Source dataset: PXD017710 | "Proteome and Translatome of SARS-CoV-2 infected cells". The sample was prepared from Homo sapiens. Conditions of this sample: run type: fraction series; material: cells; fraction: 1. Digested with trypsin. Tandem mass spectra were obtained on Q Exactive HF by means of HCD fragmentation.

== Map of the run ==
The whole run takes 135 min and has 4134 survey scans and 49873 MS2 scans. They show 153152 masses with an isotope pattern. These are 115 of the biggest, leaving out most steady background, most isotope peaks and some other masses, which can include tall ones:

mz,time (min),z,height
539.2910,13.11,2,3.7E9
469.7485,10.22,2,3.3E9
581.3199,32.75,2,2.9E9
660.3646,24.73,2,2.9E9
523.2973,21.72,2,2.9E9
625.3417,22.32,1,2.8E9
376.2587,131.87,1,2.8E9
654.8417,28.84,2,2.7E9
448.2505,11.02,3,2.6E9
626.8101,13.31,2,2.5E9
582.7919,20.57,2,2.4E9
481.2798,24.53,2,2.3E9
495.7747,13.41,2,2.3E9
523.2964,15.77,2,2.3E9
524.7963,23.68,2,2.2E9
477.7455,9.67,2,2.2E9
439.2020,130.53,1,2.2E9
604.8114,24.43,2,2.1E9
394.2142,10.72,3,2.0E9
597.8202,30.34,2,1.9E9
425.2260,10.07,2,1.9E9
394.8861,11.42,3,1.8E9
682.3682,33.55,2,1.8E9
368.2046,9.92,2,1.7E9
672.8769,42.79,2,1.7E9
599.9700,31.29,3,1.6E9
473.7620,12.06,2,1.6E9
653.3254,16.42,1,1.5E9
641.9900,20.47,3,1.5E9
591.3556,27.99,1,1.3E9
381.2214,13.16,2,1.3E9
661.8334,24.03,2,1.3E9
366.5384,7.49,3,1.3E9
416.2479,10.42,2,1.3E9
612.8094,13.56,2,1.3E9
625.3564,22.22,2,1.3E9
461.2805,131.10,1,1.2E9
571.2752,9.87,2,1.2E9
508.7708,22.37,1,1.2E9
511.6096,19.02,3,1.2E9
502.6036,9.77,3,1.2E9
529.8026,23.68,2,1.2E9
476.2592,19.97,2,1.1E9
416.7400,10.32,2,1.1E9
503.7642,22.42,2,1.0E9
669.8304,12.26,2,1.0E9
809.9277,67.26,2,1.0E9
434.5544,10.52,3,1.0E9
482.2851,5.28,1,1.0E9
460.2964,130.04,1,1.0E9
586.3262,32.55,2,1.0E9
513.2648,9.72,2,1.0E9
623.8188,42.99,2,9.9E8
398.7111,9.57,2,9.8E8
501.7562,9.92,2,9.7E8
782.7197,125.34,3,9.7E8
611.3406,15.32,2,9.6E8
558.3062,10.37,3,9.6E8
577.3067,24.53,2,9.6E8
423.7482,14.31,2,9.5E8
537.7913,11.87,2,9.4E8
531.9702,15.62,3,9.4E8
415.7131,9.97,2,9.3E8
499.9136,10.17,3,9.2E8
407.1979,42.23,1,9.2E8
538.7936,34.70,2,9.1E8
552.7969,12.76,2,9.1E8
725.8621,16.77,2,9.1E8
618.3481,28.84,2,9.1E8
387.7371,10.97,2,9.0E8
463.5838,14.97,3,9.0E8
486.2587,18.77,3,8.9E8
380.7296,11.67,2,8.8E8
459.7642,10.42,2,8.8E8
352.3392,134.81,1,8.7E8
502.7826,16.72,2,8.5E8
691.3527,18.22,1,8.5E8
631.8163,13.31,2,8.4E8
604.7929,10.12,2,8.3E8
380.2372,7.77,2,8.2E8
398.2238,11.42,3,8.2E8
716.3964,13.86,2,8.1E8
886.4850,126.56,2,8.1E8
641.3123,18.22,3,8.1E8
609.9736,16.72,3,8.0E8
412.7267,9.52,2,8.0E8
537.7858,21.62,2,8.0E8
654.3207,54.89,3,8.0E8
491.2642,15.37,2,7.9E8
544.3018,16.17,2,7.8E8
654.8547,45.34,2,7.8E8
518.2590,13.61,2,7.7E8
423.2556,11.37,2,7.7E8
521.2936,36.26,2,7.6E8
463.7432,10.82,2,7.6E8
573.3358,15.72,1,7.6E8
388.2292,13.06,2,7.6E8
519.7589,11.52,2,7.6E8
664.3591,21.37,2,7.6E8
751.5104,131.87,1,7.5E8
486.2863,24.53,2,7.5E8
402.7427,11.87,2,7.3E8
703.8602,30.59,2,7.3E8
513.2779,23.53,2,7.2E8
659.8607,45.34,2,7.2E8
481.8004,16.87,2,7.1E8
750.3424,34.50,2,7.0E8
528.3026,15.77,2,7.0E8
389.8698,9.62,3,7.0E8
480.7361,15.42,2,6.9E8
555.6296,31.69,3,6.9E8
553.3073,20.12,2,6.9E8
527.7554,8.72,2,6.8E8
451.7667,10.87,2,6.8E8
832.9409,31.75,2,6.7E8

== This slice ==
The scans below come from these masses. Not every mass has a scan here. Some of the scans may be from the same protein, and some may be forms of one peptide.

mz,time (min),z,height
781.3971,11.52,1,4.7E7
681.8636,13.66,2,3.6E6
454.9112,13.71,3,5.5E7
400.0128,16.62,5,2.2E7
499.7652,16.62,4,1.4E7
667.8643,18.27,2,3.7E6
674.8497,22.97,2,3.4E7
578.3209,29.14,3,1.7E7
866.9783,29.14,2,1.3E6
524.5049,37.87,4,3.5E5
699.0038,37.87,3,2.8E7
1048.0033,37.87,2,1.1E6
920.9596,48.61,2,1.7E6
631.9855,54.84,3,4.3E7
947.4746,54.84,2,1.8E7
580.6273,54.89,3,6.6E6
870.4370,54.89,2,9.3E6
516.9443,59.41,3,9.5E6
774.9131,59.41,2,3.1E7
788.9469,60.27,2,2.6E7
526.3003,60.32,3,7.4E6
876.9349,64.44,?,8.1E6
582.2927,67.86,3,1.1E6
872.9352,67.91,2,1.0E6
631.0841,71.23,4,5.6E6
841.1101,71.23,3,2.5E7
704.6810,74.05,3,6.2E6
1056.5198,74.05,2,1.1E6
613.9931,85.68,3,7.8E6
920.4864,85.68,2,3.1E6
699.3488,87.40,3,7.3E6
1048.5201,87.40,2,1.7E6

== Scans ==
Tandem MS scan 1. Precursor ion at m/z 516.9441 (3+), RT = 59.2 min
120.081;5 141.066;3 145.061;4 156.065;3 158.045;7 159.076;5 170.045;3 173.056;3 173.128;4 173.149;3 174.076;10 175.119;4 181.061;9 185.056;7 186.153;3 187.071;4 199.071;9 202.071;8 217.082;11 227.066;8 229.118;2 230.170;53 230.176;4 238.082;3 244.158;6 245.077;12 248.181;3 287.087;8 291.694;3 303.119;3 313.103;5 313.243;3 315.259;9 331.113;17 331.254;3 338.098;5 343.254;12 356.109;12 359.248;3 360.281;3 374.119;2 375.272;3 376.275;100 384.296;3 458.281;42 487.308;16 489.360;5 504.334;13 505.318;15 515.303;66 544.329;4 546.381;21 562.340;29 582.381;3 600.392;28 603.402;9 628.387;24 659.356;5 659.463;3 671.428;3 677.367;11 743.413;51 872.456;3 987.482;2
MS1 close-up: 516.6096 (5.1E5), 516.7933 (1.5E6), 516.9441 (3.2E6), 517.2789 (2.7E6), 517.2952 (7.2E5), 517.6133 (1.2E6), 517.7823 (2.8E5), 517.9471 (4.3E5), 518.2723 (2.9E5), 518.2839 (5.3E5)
Fragment matches:
- y1, 376.28
- y2, 505.32
- y3, 562.34
- y4, 677.37
- b1, 343.25
- b2, 458.28
- b3, 515.30
- b4, 628.39
- b5, 743.41
- b6, 872.46
- b7, 987.48
- y1-NH3, 359.25
- y2-H2O^2+, 244.16
- y3-H2O, 544.33
- y4-H2O, 659.36
- a1, 315.26
- a3, 487.31
- a4, 600.39
- internal DG-CO, 145.06
- internal GE-CO, 159.08
- internal DG, 173.06
- internal GE, 187.07
- internal DE-CO, 217.08
- internal DE-H2O, 227.07
- internal LD, 229.12
- internal DE, 245.08
- cleaved tag, 230.17
Top hit: (tmt)-LDGLDEDGEK(tmt)
ID confidence: firm, 99%
From: Alpha-2-macroglobulin receptor-associated protein (LRPAP1, P30533)

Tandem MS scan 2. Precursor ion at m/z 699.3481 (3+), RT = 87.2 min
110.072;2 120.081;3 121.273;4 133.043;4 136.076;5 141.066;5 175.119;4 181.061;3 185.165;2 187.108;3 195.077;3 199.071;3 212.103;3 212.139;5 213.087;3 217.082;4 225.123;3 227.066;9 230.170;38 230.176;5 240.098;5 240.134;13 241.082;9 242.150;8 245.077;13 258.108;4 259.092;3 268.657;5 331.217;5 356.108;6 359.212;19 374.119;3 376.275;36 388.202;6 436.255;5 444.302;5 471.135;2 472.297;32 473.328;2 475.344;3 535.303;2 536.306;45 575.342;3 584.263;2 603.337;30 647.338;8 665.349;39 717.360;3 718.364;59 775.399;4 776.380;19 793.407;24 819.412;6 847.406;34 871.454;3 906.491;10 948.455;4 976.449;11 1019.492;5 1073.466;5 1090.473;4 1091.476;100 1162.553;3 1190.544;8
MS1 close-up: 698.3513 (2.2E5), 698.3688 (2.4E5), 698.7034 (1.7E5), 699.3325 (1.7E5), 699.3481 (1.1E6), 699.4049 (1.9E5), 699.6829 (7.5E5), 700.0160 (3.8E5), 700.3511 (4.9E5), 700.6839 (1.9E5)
Fragment matches:
- y1, 376.28
- y2, 536.31
- y2^2+, 268.66
- y3, 665.35
- y4, 793.41
- y5, 906.49
- b1, 359.21
- b2, 472.30
- b3, 603.34
- b4, 718.36
- b5, 847.41
- b6, 976.45
- b7, 1091.48
- b8, 1190.54
- y3-H2O, 647.34
- y4-H2O, 775.40
- y4-NH3, 776.38
- y4-H2O^2+, 388.20
- b7-H2O, 1073.47
- a1, 331.22
- a2, 444.30
- a3, 575.34
- a5, 819.41
- a6, 948.46
- a8, 1162.55
- internal DE-CO, 217.08
- internal DE-H2O, 227.07
- internal QE-H2O, 240.10
- internal EE-H2O, 241.08
- internal LQ, 242.15
- internal DE, 245.08
- internal QE, 258.11
- internal EE, 259.09
- internal DEE-H2O, 356.11
- internal DEE, 374.12
- imm(C(cam)), 133.04
- cleaved tag, 230.17
Top hit: (tmt)-ELMDEEDVLQEC(cam)K(tmt)
ID confidence: firm, 99%
From: Serine/threonine-protein phosphatase 6 regulatory subunit 3 (PPP6R3, Q5H9R7)

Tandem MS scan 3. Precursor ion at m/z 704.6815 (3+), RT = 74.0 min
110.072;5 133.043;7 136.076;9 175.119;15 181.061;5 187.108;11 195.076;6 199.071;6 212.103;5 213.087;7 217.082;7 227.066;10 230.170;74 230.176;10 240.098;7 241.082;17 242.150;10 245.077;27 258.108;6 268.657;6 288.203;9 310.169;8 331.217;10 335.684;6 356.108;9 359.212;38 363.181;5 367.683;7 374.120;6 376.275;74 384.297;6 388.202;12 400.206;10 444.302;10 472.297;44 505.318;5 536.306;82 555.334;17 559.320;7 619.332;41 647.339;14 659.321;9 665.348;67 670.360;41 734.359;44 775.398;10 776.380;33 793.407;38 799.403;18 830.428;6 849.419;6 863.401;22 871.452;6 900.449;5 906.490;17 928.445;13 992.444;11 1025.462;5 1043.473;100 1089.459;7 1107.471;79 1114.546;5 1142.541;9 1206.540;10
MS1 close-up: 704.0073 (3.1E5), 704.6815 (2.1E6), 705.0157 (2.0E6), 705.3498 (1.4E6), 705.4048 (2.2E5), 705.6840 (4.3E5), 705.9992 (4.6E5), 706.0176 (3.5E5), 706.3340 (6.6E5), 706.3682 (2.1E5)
Compared with scan 2, the neutral mass is about 16.00 Da heavier. The peaks in common include that scan's b1, b2, y1, y2, y2^2+, y3, y4 and y5. Moved by the same mass: scan 2's b3 to 619.33, b4 to 734.36, b5 to 863.40, b6 to 992.44, b7 to 1107.47.
Fragment matches:
- y1, 376.28
- y2, 536.31
- y2^2+, 268.66
- y3, 665.35
- y4, 793.41
- y5, 906.49
- b1, 359.21
- b2, 472.30
- b3, 619.33
- b4, 734.36
- b5, 863.40
- b6, 992.44
- b7, 1107.47
- b8, 1206.54
- y3-H2O, 647.34
- y4-H2O, 775.40
- y4-NH3, 776.38
- y4-H2O^2+, 388.20
- b3-CH4SO, 555.33
- b4-CH4SO, 670.36
- b5-CH4SO, 799.40
- b6-CH4SO, 928.45
- b7-CH4SO, 1043.47
- b7-H2O, 1089.46
- b8-CH4SO, 1142.54
- a1, 331.22
- a2, 444.30
- internal DE-CO, 217.08
- internal DE-H2O, 227.07
- internal QE-H2O, 240.10
- internal LQ, 242.15
- internal DE, 245.08
- internal QE, 258.11
- internal DEE-H2O, 356.11
- internal DEE, 374.12
- imm(C(cam)), 133.04
- cleaved tag, 230.17
Top hit: (tmt)-ELM(ox)DEEDVLQEC(cam)K(tmt)
ID confidence: firm, 99%
From: Serine/threonine-protein phosphatase 6 regulatory subunit 3 (PPP6R3, Q5H9R7)

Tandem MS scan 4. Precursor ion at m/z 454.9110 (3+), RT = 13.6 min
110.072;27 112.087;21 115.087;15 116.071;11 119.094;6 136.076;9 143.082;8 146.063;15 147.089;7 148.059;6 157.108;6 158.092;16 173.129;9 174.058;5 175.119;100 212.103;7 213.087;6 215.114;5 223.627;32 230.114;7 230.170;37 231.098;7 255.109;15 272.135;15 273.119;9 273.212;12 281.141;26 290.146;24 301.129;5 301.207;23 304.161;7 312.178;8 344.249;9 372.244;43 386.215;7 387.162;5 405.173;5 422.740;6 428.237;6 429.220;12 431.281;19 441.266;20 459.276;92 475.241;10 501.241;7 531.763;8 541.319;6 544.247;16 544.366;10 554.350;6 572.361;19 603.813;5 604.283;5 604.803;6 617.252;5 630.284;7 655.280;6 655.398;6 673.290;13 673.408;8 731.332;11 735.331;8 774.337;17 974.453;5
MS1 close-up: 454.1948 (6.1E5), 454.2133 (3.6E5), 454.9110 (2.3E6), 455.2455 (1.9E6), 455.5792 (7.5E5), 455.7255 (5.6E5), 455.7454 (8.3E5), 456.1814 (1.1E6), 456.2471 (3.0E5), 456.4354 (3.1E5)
Fragment matches:
- y1, 175.12
- y2, 290.15
- y3^2+, 223.63
- y4^2+, 281.14
- y9^2+, 531.76
- b1, 301.21
- b2, 372.24
- b3, 459.28
- b4, 572.36
- b5, 673.41
- y1-H2O, 157.11
- y1-NH3, 158.09
- y2-H2O, 272.14
- y2-NH3, 273.12
- y3-H2O, 428.24
- y3-NH3, 429.22
- y3-NH3^2+, 215.11
- y4-NH3, 544.25
- y5-NH3, 673.29
- y6-NH3, 774.34
- y8-NH3, 974.45
- b3-H2O, 441.27
- b4-H2O, 554.35
- b5-H2O, 655.40
- a1, 273.21
- a2, 344.25
- a3, 431.28
- a4, 544.37
- internal TE-H2O, 213.09
- internal TE, 231.10
- internal DRD, 387.16
- imm(R-NH3), 112.09
- cleaved tag, 230.17
Top hit: (tmt)-AASLTEDRDR
ID confidence: firm, 99%
From: Eukaryotic translation initiation factor 4 gamma 1 (EIF4G1, Q04637)

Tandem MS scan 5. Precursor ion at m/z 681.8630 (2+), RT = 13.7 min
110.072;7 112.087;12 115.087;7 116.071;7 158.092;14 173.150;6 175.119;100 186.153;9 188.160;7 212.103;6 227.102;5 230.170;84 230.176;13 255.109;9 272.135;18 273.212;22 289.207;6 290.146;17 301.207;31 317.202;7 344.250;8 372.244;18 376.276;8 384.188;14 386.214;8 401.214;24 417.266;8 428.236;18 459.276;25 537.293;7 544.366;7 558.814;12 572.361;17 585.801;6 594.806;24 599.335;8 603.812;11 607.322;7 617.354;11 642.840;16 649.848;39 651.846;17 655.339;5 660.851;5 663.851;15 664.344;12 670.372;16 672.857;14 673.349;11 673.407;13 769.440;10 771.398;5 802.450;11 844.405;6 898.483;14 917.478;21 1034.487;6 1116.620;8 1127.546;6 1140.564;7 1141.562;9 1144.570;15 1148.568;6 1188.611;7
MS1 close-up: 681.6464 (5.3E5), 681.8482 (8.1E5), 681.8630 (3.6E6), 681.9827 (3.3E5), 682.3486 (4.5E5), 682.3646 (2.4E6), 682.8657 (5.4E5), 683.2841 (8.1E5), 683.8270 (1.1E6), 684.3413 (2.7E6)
Same neutral mass as scan 4, at another charge and at about the same time. The peaks in common include that scan's b1, b2, b3, b4, b5, y1 and y2.
Fragment matches:
- y1, 175.12
- y2, 290.15
- b1, 301.21
- b2, 372.24
- b3, 459.28
- b4, 572.36
- b5, 673.41
- b6, 802.45
- b7, 917.48
- b8^2+, 537.29
- b9, 1188.61
- b9^2+, 594.81
- y1-NH3, 158.09
- y2-H2O, 272.14
- y3-H2O, 428.24
- b9-H2O^2+, 585.80
- a1, 273.21
- a2, 344.25
- a4, 544.37
- precursor-H2O^2+, 672.86
- precursor-NH3^2+, 673.35
- imm(R-NH3), 112.09
- cleaved tag, 230.17
Top hit: (tmt)-AASLTEDRDR
ID confidence: firm, 99%
From: Eukaryotic translation initiation factor 4 gamma 1 (EIF4G1, Q04637)

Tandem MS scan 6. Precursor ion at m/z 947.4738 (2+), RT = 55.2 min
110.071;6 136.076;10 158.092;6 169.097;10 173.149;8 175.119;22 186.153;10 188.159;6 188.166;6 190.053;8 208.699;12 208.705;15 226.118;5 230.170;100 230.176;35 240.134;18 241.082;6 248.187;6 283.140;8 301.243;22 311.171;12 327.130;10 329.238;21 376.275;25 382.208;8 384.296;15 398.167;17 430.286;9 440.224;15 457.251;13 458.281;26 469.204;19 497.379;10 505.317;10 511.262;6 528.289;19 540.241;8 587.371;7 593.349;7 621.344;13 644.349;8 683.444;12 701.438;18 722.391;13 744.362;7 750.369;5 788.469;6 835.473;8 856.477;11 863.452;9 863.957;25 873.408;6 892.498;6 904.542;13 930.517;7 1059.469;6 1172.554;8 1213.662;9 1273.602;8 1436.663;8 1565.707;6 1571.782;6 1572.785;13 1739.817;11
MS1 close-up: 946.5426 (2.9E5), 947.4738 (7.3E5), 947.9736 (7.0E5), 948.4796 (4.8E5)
Fragment matches:
- y1, 175.12
- y4, 457.25
- y5, 528.29
- y7, 744.36
- y8, 873.41
- y10, 1059.47
- y11, 1172.55
- y12, 1273.60
- y13, 1436.66
- y14, 1565.71
- b1, 329.24
- b2, 458.28
- b3, 621.34
- b4, 722.39
- b5, 835.47
- b6, 892.50
- y1-NH3, 158.09
- y4-NH3, 440.22
- y5-NH3, 511.26
- a1, 301.24
- a2, 430.29
- a3, 593.35
- internal APG, 226.12
- internal PGQ, 283.14
- imm(Y), 136.08
- cleaved tag, 230.17
Top hit: (tmt)-VEYTLGEESEAPGQR
ID confidence: firm, 99%
From: Eukaryotic translation initiation factor 4 gamma 1 (EIF4G1, Q04637)

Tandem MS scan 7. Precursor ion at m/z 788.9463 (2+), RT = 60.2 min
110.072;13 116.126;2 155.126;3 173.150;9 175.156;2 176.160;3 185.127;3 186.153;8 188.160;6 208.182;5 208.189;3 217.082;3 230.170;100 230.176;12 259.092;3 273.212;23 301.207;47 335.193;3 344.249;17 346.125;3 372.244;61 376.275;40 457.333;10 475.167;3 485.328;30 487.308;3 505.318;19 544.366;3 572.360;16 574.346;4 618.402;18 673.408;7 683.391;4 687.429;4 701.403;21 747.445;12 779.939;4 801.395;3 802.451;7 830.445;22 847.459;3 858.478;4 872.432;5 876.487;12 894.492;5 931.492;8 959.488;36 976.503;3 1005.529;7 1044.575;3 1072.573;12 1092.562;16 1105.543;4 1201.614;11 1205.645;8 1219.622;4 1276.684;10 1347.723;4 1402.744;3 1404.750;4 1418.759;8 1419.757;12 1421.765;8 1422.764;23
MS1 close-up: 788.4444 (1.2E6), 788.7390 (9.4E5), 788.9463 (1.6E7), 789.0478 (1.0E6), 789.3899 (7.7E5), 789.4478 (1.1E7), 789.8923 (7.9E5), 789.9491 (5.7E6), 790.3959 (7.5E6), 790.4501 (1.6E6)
Fragment matches:
- y1, 376.28
- y2, 505.32
- y3, 618.40
- y4, 747.45
- y5, 876.49
- y6, 1005.53
- y7, 1092.56
- y8, 1205.65
- y9, 1276.68
- b1, 301.21
- b2, 372.24
- b3, 485.33
- b4, 572.36
- b5, 701.40
- b6, 830.45
- b7, 959.49
- b8, 1072.57
- b9, 1201.61
- y2-H2O, 487.31
- y5-H2O, 858.48
- b5-H2O, 683.39
- a1, 273.21
- a2, 344.25
- a3, 457.33
- a4, 544.37
- a5, 673.41
- a6, 802.45
- a7, 931.49
- a8, 1044.58
- precursor-H2O^2+, 779.94
- internal AL, 185.13
- internal SE, 217.08
- internal EE, 259.09
- internal SEE, 346.13
- internal SEEE, 475.17
- cleaved tag, 230.17
Top hit: (tmt)-AALSEEELEK(tmt)
ID confidence: firm, 99%
From: Eukaryotic translation initiation factor 4 gamma 1 (EIF4G1, Q04637)

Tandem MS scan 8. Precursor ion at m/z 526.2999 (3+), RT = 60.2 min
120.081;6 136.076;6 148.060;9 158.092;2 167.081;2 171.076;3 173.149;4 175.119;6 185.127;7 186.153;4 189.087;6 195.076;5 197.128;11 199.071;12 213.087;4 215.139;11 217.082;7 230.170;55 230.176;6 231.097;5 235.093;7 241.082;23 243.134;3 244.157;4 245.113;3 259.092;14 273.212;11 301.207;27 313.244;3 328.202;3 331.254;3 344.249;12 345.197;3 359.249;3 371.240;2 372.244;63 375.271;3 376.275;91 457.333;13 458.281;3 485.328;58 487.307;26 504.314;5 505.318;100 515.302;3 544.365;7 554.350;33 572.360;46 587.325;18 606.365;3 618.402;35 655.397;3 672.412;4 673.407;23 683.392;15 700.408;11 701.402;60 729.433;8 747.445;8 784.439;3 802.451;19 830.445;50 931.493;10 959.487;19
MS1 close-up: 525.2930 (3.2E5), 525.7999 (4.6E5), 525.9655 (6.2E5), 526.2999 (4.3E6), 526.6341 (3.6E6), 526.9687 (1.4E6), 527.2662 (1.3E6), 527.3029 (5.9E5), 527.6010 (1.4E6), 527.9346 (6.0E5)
Same neutral mass as scan 7, in a different charge state and at about the same time. The peaks in common include that scan's b4, b5, b6, b7, y1, y2, y3 and y4.
Fragment matches:
- y1, 376.28
- y2, 505.32
- y3, 618.40
- y4, 747.45
- b1, 301.21
- b2, 372.24
- b3, 485.33
- b4, 572.36
- b5, 701.40
- b6, 830.45
- b7, 959.49
- y1-NH3, 359.25
- y2-H2O, 487.31
- y2-H2O^2+, 244.16
- y4-H2O, 729.43
- b4-H2O, 554.35
- b5-H2O, 683.39
- a1, 273.21
- a2, 344.25
- a3, 457.33
- a4, 544.37
- a5, 673.41
- a6, 802.45
- a7, 931.49
- internal AL, 185.13
- internal SE-CO, 189.09
- internal SE-H2O, 199.07
- internal EL-CO, 215.14
- internal SE, 217.08
- internal EE-CO, 231.10
- internal EE-H2O, 241.08
- internal EL, 243.13
- internal EE, 259.09
- cleaved tag, 230.17
Top hit: (tmt)-AALSEEELEK(tmt)
ID confidence: firm, 99%
From: Eukaryotic translation initiation factor 4 gamma 1 (EIF4G1, Q04637)

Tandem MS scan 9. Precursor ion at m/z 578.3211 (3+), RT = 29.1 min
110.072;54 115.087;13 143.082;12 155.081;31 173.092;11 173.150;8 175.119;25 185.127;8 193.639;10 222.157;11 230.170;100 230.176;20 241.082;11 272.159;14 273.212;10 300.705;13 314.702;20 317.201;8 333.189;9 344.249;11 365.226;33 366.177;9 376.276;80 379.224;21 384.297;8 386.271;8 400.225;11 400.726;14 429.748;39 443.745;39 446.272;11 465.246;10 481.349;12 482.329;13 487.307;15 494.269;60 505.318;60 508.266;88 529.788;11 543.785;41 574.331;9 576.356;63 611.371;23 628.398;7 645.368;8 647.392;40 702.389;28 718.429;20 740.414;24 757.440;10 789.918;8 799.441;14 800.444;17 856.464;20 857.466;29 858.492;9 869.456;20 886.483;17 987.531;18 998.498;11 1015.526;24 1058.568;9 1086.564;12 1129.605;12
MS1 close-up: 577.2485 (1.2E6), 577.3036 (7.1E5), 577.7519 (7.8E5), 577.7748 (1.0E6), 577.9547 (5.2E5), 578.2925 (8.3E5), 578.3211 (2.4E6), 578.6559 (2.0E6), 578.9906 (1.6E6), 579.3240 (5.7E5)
Fragment matches:
- y1, 376.28
- y2, 505.32
- y3, 576.36
- y4, 647.39
- y5, 718.43
- b1, 386.27
- b1^2+, 193.64
- b3, 628.40
- b3^2+, 314.70
- b4, 757.44
- b4^2+, 379.22
- b5, 886.48
- b5^2+, 443.75
- b6, 1015.53
- b6^2+, 508.27
- b7, 1086.56
- b7^2+, 543.79
- y2-H2O, 487.31
- b2-H2O, 481.35
- b2-NH3, 482.33
- b3-NH3, 611.37
- b4-NH3, 740.41
- b5-NH3, 869.46
- b6-NH3, 998.50
- a5, 858.49
- a6, 987.53
- a7, 1058.57
- internal AA-CO, 115.09
- internal AA, 143.08
- cleaved tag, 230.17
Top hit: (tmt)-RLEEEEAAAEK(tmt)
ID confidence: firm, 99%
From: 28S rRNA (uridine-N(3))-methyltransferase (SPOUT1, Q5T280)

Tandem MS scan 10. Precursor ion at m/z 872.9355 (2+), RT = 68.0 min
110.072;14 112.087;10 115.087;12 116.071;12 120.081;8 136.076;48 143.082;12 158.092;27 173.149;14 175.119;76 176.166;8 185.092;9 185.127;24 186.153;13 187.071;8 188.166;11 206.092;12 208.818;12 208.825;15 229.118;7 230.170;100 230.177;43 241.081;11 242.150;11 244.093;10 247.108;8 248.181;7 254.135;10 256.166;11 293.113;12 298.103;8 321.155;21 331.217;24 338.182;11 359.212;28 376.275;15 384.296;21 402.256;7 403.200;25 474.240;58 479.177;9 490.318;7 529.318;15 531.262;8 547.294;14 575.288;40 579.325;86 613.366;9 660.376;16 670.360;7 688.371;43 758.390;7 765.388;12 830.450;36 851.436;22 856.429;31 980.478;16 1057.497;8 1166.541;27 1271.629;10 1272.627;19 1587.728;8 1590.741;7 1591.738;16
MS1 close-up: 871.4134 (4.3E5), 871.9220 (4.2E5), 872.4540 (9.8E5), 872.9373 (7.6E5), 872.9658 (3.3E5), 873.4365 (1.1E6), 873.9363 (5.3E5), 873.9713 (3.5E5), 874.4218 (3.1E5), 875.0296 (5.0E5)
Fragment matches:
- y1, 175.12
- y2, 338.18
- y4, 579.33
- y6, 765.39
- y8, 1057.50
- y10, 1271.63
- b1, 359.21
- b2, 474.24
- b3, 575.29
- b4, 688.37
- b5, 851.44
- b6, 980.48
- b8, 1166.54
- y1-NH3, 158.09
- y2-NH3, 321.16
- b4-H2O, 670.36
- a1, 331.22
- a3, 547.29
- a4, 660.38
- internal AD, 187.07
- internal DL, 229.12
- internal LQ, 242.15
- internal YE, 293.11
- internal YEAD, 479.18
- imm(R-NH3), 112.09
- imm(Y), 136.08
- cleaved tag, 230.17
Top hit: (tmt)-EDTIYEADLQYR
ID confidence: firm, 99%
From: Integrin alpha-1 (ITGA1, P56199)

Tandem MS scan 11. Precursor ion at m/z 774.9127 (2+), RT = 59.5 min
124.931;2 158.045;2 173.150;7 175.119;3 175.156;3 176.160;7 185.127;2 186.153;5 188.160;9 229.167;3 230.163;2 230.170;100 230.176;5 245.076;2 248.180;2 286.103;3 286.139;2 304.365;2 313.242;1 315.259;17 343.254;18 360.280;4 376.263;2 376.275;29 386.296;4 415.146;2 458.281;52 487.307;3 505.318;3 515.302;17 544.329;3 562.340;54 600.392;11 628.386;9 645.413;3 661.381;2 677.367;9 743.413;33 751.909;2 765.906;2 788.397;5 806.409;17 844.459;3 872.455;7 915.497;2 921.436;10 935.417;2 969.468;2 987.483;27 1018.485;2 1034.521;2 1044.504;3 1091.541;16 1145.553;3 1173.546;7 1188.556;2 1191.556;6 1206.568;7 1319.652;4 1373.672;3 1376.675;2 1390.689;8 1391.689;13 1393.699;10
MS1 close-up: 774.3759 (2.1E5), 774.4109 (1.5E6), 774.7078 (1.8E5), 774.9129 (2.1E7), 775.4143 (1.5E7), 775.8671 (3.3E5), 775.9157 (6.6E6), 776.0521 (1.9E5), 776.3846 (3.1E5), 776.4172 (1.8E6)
The same neutral mass as scan 1, in a different charge state and at about the same time. Recurring here: scan 1's b4, b5, b6, b7, y1, y2, y3 and y4.
Fragment matches:
- y1, 376.28
- y2, 505.32
- y3, 562.34
- y4, 677.37
- y5, 806.41
- y6, 921.44
- y7, 1034.52
- y8, 1091.54
- y9, 1206.57
- b1, 343.25
- b2, 458.28
- b3, 515.30
- b4, 628.39
- b5, 743.41
- b6, 872.46
- b7, 987.48
- b8, 1044.50
- b9, 1173.55
- y3-H2O, 544.33
- y5-H2O, 788.40
- y9-H2O, 1188.56
- b7-H2O, 969.47
- a1, 315.26
- a3, 487.31
- a4, 600.39
- a6, 844.46
- a9, 1145.55
- precursor-H2O^2+, 765.91
- internal DE, 245.08
- internal DGL, 286.14
- cleaved tag, 230.17
Top hit: (tmt)-LDGLDEDGEK(tmt)
ID confidence: firm, 99%
From: Alpha-2-macroglobulin receptor-associated protein (LRPAP1, P30533)

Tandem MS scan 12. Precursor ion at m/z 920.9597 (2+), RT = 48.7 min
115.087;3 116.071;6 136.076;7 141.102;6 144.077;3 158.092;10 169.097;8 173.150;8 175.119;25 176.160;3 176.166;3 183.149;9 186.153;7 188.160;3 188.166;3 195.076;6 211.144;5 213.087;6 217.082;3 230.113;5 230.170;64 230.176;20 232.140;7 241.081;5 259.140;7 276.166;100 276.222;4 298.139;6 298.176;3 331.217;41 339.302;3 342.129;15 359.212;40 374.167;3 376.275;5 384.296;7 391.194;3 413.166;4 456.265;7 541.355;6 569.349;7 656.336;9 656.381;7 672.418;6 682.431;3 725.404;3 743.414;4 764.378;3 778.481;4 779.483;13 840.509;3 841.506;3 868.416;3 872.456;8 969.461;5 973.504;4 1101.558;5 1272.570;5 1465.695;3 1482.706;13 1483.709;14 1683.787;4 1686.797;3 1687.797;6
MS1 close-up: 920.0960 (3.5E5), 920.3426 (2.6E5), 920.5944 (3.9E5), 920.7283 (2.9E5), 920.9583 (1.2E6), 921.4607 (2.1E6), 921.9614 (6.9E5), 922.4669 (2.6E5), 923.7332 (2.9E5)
Fragment matches:
- y1, 175.12
- y2, 276.17
- y3, 391.19
- y7, 868.42
- y8, 969.46
- y11, 1272.57
- y13, 1482.71
- b1, 359.21
- b2, 456.27
- b3, 569.35
- b4, 656.38
- b5, 743.41
- b6, 872.46
- b7, 973.50
- b8, 1101.56
- y1-NH3, 158.09
- y2-NH3, 259.14
- y3-NH3, 374.17
- b5-H2O, 725.40
- a1, 331.22
- a3, 541.36
- internal PL-CO, 183.15
- internal PL, 211.14
- internal SE, 217.08
- internal TQ, 230.11
- internal PLS, 298.18
- imm(Y), 136.08
- cleaved tag, 230.17
- y13 isotope, 1483.71
Top hit: (tmt)-EPLSSETQYSVDTR
ID confidence: firm, 99%
From: Putative PIP5K1A and PSMD4-like protein (PIPSL, A2A3N6) (or a close relative)

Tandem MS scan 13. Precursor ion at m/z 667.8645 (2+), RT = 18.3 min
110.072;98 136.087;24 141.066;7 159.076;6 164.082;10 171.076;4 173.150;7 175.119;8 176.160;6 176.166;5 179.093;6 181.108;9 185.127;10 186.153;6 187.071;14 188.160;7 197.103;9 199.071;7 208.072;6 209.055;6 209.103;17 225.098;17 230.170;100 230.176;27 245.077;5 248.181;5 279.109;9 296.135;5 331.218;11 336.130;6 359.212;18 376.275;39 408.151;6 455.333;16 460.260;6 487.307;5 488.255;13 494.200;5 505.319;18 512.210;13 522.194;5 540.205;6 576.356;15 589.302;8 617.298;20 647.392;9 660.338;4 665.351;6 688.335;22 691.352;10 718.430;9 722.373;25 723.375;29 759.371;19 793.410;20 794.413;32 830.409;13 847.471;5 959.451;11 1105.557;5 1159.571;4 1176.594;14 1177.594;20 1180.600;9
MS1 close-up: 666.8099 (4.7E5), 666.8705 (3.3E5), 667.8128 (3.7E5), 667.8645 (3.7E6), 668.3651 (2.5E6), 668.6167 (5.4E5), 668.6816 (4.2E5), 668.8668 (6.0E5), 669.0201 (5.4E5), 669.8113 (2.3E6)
Relative to scan 9, this peptide measures about 398.23 Da lighter. Shared peaks include that scan's y1, y2, y3, y4 and y5. Shifted by that mass: that scan's b4 to 359.21 (b1 here), b5 to 488.26 (b2 here), b6 to 617.30 (b3 here), b7 to 688.34 (b4 here).
Fragment matches:
- y1, 376.28
- y2, 505.32
- y3, 576.36
- y4, 647.39
- y5, 718.43
- y6, 847.47
- b1, 359.21
- b2, 488.26
- b3, 617.30
- b4, 688.34
- b5, 759.37
- b6, 830.41
- b7, 959.45
- y2-H2O, 487.31
- a1, 331.22
- a2, 460.26
- a3, 589.30
- a4, 660.34
- cleaved tag, 230.17
Top hit: (tmt)-EEEAAAEK(tmt)
ID confidence: firm, 99%
From: 28S rRNA (uridine-N(3))-methyltransferase (SPOUT1, Q5T280)

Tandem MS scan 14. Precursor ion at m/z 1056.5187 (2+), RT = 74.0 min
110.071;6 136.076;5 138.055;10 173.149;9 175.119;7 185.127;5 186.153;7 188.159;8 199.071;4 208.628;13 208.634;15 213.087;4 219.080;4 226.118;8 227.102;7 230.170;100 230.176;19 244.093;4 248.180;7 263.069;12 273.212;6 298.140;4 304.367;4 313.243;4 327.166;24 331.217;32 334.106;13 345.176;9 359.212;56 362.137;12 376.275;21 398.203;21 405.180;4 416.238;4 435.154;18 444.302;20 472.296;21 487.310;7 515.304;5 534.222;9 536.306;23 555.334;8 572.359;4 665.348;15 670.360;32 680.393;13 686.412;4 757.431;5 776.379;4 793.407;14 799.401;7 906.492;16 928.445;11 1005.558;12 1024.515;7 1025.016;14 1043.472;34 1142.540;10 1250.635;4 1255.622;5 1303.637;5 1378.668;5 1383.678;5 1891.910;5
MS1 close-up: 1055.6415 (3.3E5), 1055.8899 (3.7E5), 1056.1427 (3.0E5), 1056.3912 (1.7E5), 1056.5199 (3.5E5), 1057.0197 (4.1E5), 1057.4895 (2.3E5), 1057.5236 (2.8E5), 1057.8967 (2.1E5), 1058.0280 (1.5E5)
Same neutral mass as scan 3, at another charge and at about the same time. Shared peaks include that scan's b1, b2, y1, y2, y3, y4 and y5.
Fragment matches:
- y1, 376.28
- y2, 536.31
- y3, 665.35
- y4, 793.41
- y5, 906.49
- y6, 1005.56
- y9, 1378.67
- b1, 359.21
- b2, 472.30
- y4-NH3, 776.38
- b3-CH4SO, 555.33
- b4-CH4SO, 670.36
- b5-CH4SO, 799.40
- b6-CH4SO, 928.45
- b7-CH4SO, 1043.47
- b8-CH4SO, 1142.54
- b9-CH4SO, 1255.62
- b10-CH4SO, 1383.68
- a1, 331.22
- a2, 444.30
- precursor-CH4SO^2+, 1024.52
- cleaved tag, 230.17
- precursor-CH4SO^2+ isotope, 1025.02
Top hit: (tmt)-ELM(ox)DEEDVLQEC(cam)K(tmt)
ID confidence: firm, 99%
From: Serine/threonine-protein phosphatase 6 regulatory subunit 3 (PPP6R3, Q5H9R7)

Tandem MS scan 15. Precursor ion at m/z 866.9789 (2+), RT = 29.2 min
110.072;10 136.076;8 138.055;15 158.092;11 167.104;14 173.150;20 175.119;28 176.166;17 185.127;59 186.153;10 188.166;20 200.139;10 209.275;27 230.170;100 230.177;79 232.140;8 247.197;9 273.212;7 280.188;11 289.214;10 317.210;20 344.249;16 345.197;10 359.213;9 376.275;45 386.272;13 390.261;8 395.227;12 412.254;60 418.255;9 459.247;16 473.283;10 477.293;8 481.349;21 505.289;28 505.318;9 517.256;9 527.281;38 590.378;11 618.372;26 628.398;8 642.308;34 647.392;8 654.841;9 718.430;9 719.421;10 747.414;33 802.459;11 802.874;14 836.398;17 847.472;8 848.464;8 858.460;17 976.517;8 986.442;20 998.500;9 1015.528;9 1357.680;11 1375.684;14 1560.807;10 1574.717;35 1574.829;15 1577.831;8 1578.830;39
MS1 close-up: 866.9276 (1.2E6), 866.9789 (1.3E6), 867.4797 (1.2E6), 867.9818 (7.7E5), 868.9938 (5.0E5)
Same neutral mass as scan 9, at another charge and at about the same time. Recurring here: that scan's b1, b3, b6, y1, y2, y4 and y5.
Fragment matches:
- y1, 376.28
- y2, 505.32
- y4, 647.39
- y5, 718.43
- y6, 847.47
- y7, 976.52
- b1, 386.27
- b3, 628.40
- b6, 1015.53
- b10, 1357.68
- b2-H2O, 481.35
- b6-NH3, 998.50
- precursor-NH3^2+, 858.46
- cleaved tag, 230.17
Top hit: (tmt)-RLEEEEAAAEK(tmt)
ID confidence: good, 90%
From: 28S rRNA (uridine-N(3))-methyltransferase (SPOUT1, Q5T280)

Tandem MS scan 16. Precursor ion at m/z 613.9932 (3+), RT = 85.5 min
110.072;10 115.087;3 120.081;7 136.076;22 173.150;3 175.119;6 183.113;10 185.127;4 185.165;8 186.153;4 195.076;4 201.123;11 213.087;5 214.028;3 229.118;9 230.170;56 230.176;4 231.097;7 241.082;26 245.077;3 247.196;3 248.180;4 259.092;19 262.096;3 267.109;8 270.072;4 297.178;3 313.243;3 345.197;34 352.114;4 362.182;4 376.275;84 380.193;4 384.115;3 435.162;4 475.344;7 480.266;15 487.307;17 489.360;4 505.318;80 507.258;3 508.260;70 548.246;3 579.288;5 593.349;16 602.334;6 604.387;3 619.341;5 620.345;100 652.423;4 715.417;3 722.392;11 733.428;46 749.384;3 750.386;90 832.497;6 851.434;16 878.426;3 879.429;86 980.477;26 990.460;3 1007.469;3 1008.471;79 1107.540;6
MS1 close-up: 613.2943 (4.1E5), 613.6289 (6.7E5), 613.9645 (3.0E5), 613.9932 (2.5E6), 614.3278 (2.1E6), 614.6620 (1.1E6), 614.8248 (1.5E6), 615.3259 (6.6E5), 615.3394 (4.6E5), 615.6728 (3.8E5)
Fragment matches:
- y1, 376.28
- y2, 505.32
- y3, 620.35
- y4, 733.43
- y5, 832.50
- b1, 345.20
- b2, 508.26
- b4, 750.39
- b5, 879.43
- b6, 1008.47
- b7, 1107.54
- y2-H2O, 487.31
- y3-H2O, 602.33
- y4-H2O, 715.42
- b6-H2O, 990.46
- a2, 480.27
- a3, 593.35
- a4, 722.39
- a5, 851.43
- a6, 980.48
- internal EV-CO, 201.12
- internal EV, 229.12
- internal EE-CO, 231.10
- internal EE-H2O, 241.08
- internal DE, 245.08
- internal EE, 259.09
- imm(Y), 136.08
- cleaved tag, 230.17
Top hit: (tmt)-DYIEEEVIDEK(tmt)
ID confidence: firm, 99%
From: Rab3 GTPase-activating protein catalytic subunit (RAB3GAP1, Q15042)

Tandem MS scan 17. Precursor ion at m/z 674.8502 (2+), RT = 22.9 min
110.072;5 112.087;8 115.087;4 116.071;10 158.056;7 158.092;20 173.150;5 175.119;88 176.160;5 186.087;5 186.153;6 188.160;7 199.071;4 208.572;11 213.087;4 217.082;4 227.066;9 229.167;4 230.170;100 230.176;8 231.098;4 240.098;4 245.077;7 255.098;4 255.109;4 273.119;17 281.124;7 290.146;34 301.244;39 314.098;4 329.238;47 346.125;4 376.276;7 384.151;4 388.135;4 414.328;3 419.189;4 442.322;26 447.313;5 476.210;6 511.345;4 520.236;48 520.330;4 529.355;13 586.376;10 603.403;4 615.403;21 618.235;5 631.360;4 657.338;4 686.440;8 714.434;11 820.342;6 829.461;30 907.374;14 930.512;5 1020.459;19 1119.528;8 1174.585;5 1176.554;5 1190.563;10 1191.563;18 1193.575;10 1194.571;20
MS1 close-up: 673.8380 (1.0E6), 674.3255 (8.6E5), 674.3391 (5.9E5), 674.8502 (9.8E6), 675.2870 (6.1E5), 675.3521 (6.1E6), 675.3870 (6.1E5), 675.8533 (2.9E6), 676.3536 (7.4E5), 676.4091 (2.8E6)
Fragment matches:
- y1, 175.12
- y2, 290.15
- y3, 419.19
- y4, 520.24
- y7, 820.34
- y8, 907.37
- y9, 1020.46
- b1, 329.24
- b2, 442.32
- b3, 529.36
- b4, 586.38
- b5, 714.43
- b6, 829.46
- b7, 930.51
- b9, 1174.59
- y1-NH3, 158.09
- y2-NH3, 273.12
- y5-NH3, 618.24
- b3-H2O, 511.35
- a1, 301.24
- a2, 414.33
- a5, 686.44
- internal GQ, 186.09
- internal DT-H2O, 199.07
- internal TE-H2O, 213.09
- internal DT, 217.08
- internal ED-H2O, 227.07
- internal TE, 231.10
- internal ED, 245.08
- internal DTE, 346.13
- imm(R-NH3), 112.09
- cleaved tag, 230.17
Top hit: (tmt)-VLSGQDTEDR
ID confidence: firm, 99%
From: Vesicle transport protein SFT2B (SFT2D2, O95562)

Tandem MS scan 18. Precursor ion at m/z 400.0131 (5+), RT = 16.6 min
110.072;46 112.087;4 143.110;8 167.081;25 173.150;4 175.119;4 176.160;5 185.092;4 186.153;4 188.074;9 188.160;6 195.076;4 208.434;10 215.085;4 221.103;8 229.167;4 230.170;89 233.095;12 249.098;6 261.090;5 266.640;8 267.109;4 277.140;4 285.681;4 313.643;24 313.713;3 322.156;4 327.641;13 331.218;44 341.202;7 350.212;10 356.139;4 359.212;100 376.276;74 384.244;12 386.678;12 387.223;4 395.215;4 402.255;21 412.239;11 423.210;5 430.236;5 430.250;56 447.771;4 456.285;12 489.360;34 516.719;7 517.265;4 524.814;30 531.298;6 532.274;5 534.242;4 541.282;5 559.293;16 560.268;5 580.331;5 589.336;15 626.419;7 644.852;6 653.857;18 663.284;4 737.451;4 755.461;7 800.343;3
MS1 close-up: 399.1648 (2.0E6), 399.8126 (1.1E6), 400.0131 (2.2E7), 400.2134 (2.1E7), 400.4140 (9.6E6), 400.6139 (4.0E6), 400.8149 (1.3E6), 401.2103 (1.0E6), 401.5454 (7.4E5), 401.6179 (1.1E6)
Fragment matches:
- y1, 376.28
- y2, 489.36
- y3, 626.42
- y3^2+, 313.71
- y4, 755.46
- y5^2+, 456.29
- y6^2+, 524.81
- y6^3+, 350.21
- y7^2+, 589.34
- y8^2+, 653.86
- b1, 359.21
- b2, 430.25
- b3, 559.29
- y4-H2O, 737.45
- y5-NH3^2+, 447.77
- y7-H2O^2+, 580.33
- y8-H2O^2+, 644.85
- b2-H2O, 412.24
- b3-H2O, 541.28
- b7-H2O^2+, 534.24
- a1, 331.22
- a2, 402.26
- a3, 531.30
- internal EM-CO, 233.10
- internal EH-H2O, 249.10
- internal EM, 261.09
- internal EH, 267.11
- internal EHR, 423.21
- internal HREH, 560.27
- imm(H), 110.07
- imm(R-NH3), 112.09
- cleaved tag, 230.17
Top hit: (tmt)-EAEMEEHREHIK(tmt)
ID confidence: firm, 99%
From: Eukaryotic translation initiation factor 4 gamma 1 (EIF4G1, Q04637)

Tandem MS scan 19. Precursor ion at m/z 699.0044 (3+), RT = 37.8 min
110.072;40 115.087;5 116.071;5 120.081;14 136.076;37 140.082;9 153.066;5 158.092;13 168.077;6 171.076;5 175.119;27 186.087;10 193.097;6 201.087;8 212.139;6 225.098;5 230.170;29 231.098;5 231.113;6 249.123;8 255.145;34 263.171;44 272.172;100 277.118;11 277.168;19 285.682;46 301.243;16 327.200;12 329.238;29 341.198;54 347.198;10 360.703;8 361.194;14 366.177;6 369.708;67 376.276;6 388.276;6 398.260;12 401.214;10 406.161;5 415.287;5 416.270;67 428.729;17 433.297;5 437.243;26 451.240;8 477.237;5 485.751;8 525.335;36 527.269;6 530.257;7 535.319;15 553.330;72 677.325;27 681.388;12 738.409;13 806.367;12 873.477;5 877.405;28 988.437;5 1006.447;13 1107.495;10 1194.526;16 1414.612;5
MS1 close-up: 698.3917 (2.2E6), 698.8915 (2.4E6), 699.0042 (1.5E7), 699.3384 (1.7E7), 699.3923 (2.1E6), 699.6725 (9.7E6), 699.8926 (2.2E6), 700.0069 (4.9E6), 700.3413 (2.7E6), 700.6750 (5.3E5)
Fragment matches:
- y1, 175.12
- y2, 272.17
- y3, 401.21
- y4, 530.26
- y5, 677.33
- y6, 806.37
- y7, 877.41
- y8, 1006.45
- y9, 1107.50
- y10, 1194.53
- y12, 1414.61
- b1, 329.24
- b2, 416.27
- b3, 553.33
- b3^2+, 277.17
- b4, 681.39
- b4^2+, 341.20
- b5, 738.41
- b5^2+, 369.71
- b6^2+, 451.24
- y1-NH3, 158.09
- y2-NH3, 255.15
- y8-H2O, 988.44
- b2-H2O, 398.26
- b3-H2O, 535.32
- b5-H2O^2+, 360.70
- b5-NH3^2+, 361.19
- b7-H2O^2+, 485.75
- a1, 301.24
- a2, 388.28
- a3, 525.34
- internal QG, 186.09
- internal EA, 201.09
- internal SH, 225.10
- internal TE, 231.10
- internal EF-CO, 249.12
- internal EF, 277.12
- internal EFE, 406.16
- imm(H), 110.07
- imm(F), 120.08
- imm(Y), 136.08
- cleaved tag, 230.17
Top hit: (tmt)-VSHQGYSTEAEFEEPR
ID confidence: firm, 99%
From: Alpha-2-macroglobulin receptor-associated protein (LRPAP1, P30533)

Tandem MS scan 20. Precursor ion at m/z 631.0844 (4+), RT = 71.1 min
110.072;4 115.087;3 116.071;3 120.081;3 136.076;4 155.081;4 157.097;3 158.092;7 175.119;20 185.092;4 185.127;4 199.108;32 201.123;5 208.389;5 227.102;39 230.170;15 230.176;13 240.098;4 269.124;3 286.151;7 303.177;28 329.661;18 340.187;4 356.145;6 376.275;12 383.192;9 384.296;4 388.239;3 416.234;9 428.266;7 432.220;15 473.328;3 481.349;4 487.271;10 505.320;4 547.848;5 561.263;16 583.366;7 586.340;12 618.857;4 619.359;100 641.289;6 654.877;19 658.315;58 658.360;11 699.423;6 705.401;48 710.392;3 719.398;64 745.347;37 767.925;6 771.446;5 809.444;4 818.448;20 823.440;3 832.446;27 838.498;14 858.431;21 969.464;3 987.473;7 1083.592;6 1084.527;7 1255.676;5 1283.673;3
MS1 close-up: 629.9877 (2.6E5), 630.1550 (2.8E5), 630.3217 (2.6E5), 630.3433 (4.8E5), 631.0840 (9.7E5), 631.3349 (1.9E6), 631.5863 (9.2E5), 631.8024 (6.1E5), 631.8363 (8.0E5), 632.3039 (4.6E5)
Fragment matches:
- y1, 175.12
- y2, 303.18
- y3, 432.22
- y4, 561.26
- y5, 658.32
- y5^2+, 329.66
- y6, 745.35
- y7, 858.43
- y8, 987.47
- y9, 1084.53
- b2, 416.23
- b3, 487.27
- b4, 586.34
- b5, 699.42
- b6^2+, 428.27
- b10^2+, 619.36
- b11^2+, 654.88
- b12^2+, 719.40
- b13^2+, 767.93
- b14^2+, 832.45
- y1-NH3, 158.09
- y2-NH3, 286.15
- y5-NH3, 641.29
- y8-H2O, 969.46
- b6-NH3, 838.50
- b12-H2O^2+, 710.39
- b14-H2O^2+, 823.44
- a2, 388.24
- internal PG, 155.08
- internal SP-CO, 157.10
- internal SP, 185.09
- internal EP-CO, 199.11
- internal LS, 201.12
- internal EP, 227.10
- internal PEL, 340.19
- internal EPE, 356.15
- internal PGLD, 383.19
- cleaved tag, 230.17
Top hit: (tmt)-GEAVLRPGLDAEPELSPEEQR
ID confidence: firm, 99%
From: Protein cholesin (CHLSN, Q9BRJ6)

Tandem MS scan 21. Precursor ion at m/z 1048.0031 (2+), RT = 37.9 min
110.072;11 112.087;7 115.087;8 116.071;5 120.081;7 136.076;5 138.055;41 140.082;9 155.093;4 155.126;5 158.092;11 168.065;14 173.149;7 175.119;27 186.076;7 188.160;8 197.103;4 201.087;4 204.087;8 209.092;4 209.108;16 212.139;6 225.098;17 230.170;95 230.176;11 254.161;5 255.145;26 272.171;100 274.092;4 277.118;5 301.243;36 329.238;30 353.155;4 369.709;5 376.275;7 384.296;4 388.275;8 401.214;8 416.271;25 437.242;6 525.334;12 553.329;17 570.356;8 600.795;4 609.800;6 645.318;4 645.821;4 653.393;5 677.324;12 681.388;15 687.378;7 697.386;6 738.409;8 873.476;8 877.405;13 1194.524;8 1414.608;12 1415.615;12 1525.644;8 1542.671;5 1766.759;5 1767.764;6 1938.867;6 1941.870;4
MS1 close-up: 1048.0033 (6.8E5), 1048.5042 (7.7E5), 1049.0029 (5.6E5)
Same neutral mass as scan 19, at another charge and at about the same time. Shared peaks include that scan's b5, y1, y2, y3, y5, y7, y10 and y12.
Fragment matches:
- y1, 175.12
- y2, 272.17
- y3, 401.21
- y5, 677.32
- y7, 877.41
- y10, 1194.52
- y12, 1414.61
- y13, 1542.67
- y15, 1766.76
- b1, 329.24
- b2, 416.27
- b3, 553.33
- b4, 681.39
- b5, 738.41
- b9^2+, 609.80
- b10^2+, 645.32
- y1-NH3, 158.09
- y2-H2O, 254.16
- y2-NH3, 255.15
- y13-NH3, 1525.64
- b9-H2O^2+, 600.80
- a1, 301.24
- a2, 388.28
- a3, 525.33
- a4, 653.39
- internal SH-CO, 197.10
- internal EA, 201.09
- internal SH, 225.10
- internal EF, 277.12
- internal SHQ, 353.16
- imm(H), 110.07
- imm(R-NH3), 112.09
- imm(F), 120.08
- imm(Y), 136.08
- cleaved tag, 230.17
- b10^2+ isotope, 645.82
- y12 isotope, 1415.62
- y15 isotope, 1767.76
Top hit: (tmt)-VSHQGYSTEAEFEEPR
ID confidence: firm, 99%
From: Alpha-2-macroglobulin receptor-associated protein (LRPAP1, P30533)

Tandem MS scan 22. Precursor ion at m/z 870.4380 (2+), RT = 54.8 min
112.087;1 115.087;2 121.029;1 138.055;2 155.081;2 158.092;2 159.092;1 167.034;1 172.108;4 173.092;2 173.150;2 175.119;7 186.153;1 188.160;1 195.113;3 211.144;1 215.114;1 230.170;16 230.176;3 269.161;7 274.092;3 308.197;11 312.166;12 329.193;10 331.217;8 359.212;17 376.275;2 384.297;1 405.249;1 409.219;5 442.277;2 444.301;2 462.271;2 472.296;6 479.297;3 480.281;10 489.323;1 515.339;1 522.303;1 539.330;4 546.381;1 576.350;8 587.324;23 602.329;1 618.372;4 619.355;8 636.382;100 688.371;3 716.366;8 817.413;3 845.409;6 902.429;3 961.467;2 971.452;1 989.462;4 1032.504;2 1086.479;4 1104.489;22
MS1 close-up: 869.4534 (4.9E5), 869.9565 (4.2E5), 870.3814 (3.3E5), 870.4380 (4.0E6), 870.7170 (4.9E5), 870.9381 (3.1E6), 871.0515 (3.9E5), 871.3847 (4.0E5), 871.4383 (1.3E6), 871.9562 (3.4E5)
Fragment matches:
- y1, 175.12
- y3, 329.19
- y4, 442.28
- y5, 539.33
- y6, 636.38
- b1, 359.21
- b2, 472.30
- b3, 587.32
- b4, 716.37
- b5, 845.41
- b6, 902.43
- b7, 989.46
- b8, 1104.49
- y1-NH3, 158.09
- y2-NH3, 215.11
- y3-NH3, 312.17
- y5-NH3, 522.30
- y6-NH3, 619.36
- b7-H2O, 971.45
- b8-H2O, 1086.48
- a1, 331.22
- a2, 444.30
- a4, 688.37
- a5, 817.41
- a7, 961.47
- internal PG, 155.08
- internal PP, 195.11
- internal PL, 211.14
- internal PPL, 308.20
- internal PPLP, 405.25
- internal PPLPG, 462.27
- imm(R-NH3), 112.09
- cleaved tag, 230.17
Top hit: (tmt)-ELDEEGSDPPLPGR
ID confidence: firm, 99%
From: Protein cholesin (CHLSN, Q9BRJ6)

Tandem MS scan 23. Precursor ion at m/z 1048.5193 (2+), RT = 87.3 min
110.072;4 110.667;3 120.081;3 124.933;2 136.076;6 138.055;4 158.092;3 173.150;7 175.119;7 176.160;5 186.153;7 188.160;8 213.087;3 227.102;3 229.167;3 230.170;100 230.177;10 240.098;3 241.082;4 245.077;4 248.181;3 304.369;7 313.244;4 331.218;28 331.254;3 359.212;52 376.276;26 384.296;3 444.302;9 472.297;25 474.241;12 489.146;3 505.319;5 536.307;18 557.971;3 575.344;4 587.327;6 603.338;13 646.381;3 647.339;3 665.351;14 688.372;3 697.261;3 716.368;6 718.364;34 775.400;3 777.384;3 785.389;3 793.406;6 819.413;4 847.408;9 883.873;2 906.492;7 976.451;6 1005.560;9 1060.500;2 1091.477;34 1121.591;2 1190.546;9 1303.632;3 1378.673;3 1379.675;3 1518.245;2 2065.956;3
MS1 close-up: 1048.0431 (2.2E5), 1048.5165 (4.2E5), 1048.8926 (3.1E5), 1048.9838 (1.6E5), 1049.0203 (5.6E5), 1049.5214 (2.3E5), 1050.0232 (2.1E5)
Same neutral mass as scan 2, in a different charge state and at about the same time. The peaks in common include scan 2's b6, b7, b8, y1, y2, y3, y4 and y5.
Fragment matches:
- y1, 376.28
- y2, 536.31
- y3, 665.35
- y4, 793.41
- y5, 906.49
- y6, 1005.56
- y9, 1378.67
- b1, 359.21
- b2, 472.30
- b3, 603.34
- b4, 718.36
- b5, 847.41
- b6, 976.45
- b7, 1091.48
- b8, 1190.55
- b9, 1303.63
- y3-H2O, 647.34
- y4-H2O, 775.40
- a1, 331.22
- a2, 444.30
- a3, 575.34
- a5, 819.41
- internal DE, 245.08
- internal DEED, 489.15
- cleaved tag, 230.17
- y9 isotope, 1379.68
Top hit: (tmt)-ELMDEEDVLQEC(cam)K(tmt)
ID confidence: firm, 99%
From: Serine/threonine-protein phosphatase 6 regulatory subunit 3 (PPP6R3, Q5H9R7)

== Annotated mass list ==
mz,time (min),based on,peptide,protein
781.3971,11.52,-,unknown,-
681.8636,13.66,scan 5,(tmt)-AASLTEDRDR,EIF4G1
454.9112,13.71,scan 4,(tmt)-AASLTEDRDR,EIF4G1
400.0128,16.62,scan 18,(tmt)-EAEMEEHREHIK(tmt),EIF4G1
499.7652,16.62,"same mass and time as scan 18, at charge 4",(tmt)-EAEMEEHREHIK(tmt),EIF4G1
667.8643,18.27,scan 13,(tmt)-EEEAAAEK(tmt),SPOUT1
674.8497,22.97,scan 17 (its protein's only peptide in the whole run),(tmt)-VLSGQDTEDR,SFT2D2 (rests on one peptide)
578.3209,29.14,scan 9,(tmt)-RLEEEEAAAEK(tmt),SPOUT1
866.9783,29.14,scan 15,(tmt)-RLEEEEAAAEK(tmt),SPOUT1
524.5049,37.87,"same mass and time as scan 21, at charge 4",(tmt)-VSHQGYSTEAEFEEPR,LRPAP1
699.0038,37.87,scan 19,(tmt)-VSHQGYSTEAEFEEPR,LRPAP1
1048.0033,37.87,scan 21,(tmt)-VSHQGYSTEAEFEEPR,LRPAP1
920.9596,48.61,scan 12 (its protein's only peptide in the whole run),(tmt)-EPLSSETQYSVDTR,PIPSL (or a close relative) (rests on one peptide)
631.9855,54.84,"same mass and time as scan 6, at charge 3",(tmt)-VEYTLGEESEAPGQR,EIF4G1
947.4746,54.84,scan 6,(tmt)-VEYTLGEESEAPGQR,EIF4G1
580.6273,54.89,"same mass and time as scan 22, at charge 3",(tmt)-ELDEEGSDPPLPGR,CHLSN
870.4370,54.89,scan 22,(tmt)-ELDEEGSDPPLPGR,CHLSN
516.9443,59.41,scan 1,(tmt)-LDGLDEDGEK(tmt),LRPAP1
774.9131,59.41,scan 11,(tmt)-LDGLDEDGEK(tmt),LRPAP1
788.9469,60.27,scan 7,(tmt)-AALSEEELEK(tmt),EIF4G1
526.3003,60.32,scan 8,(tmt)-AALSEEELEK(tmt),EIF4G1
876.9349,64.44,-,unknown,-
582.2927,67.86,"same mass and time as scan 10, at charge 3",(tmt)-EDTIYEADLQYR,ITGA1
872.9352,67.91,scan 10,(tmt)-EDTIYEADLQYR,ITGA1
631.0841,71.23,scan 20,(tmt)-GEAVLRPGLDAEPELSPEEQR,CHLSN
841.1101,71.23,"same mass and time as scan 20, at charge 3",(tmt)-GEAVLRPGLDAEPELSPEEQR,CHLSN
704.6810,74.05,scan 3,(tmt)-ELM(ox)DEEDVLQEC(cam)K(tmt),PPP6R3
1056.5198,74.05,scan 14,(tmt)-ELM(ox)DEEDVLQEC(cam)K(tmt),PPP6R3
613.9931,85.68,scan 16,(tmt)-DYIEEEVIDEK(tmt),RAB3GAP1
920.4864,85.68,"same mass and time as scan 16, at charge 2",(tmt)-DYIEEEVIDEK(tmt),RAB3GAP1
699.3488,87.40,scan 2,(tmt)-ELMDEEDVLQEC(cam)K(tmt),PPP6R3
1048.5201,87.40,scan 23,(tmt)-ELMDEEDVLQEC(cam)K(tmt),PPP6R3

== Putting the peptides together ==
- Scans 1, 11, 19 and 21: 2 peptides of Alpha-2-macroglobulin receptor-associated protein (LRPAP1, P30533). These scans cover residues 98-107 and 241-256 of its 357 residues.
- Scans 4, 5, 6, 7, 8 and 18: 4 peptides of Eukaryotic translation initiation factor 4 gamma 1 (EIF4G1, Q04637). These scans cover residues 1008-1019, 1207-1216, 1235-1244 and 1422-1436 of its 1599 residues.
- Scans 9, 13 and 15: 2 peptides of 28S rRNA (uridine-N(3))-methyltransferase (SPOUT1, Q5T280). These scans cover residues 56-66 of its 376 residues.
- Scans 20 and 22: 2 peptides of Protein cholesin (CHLSN, Q9BRJ6). These scans cover residues 44-64 and 169-182 of its 194 residues.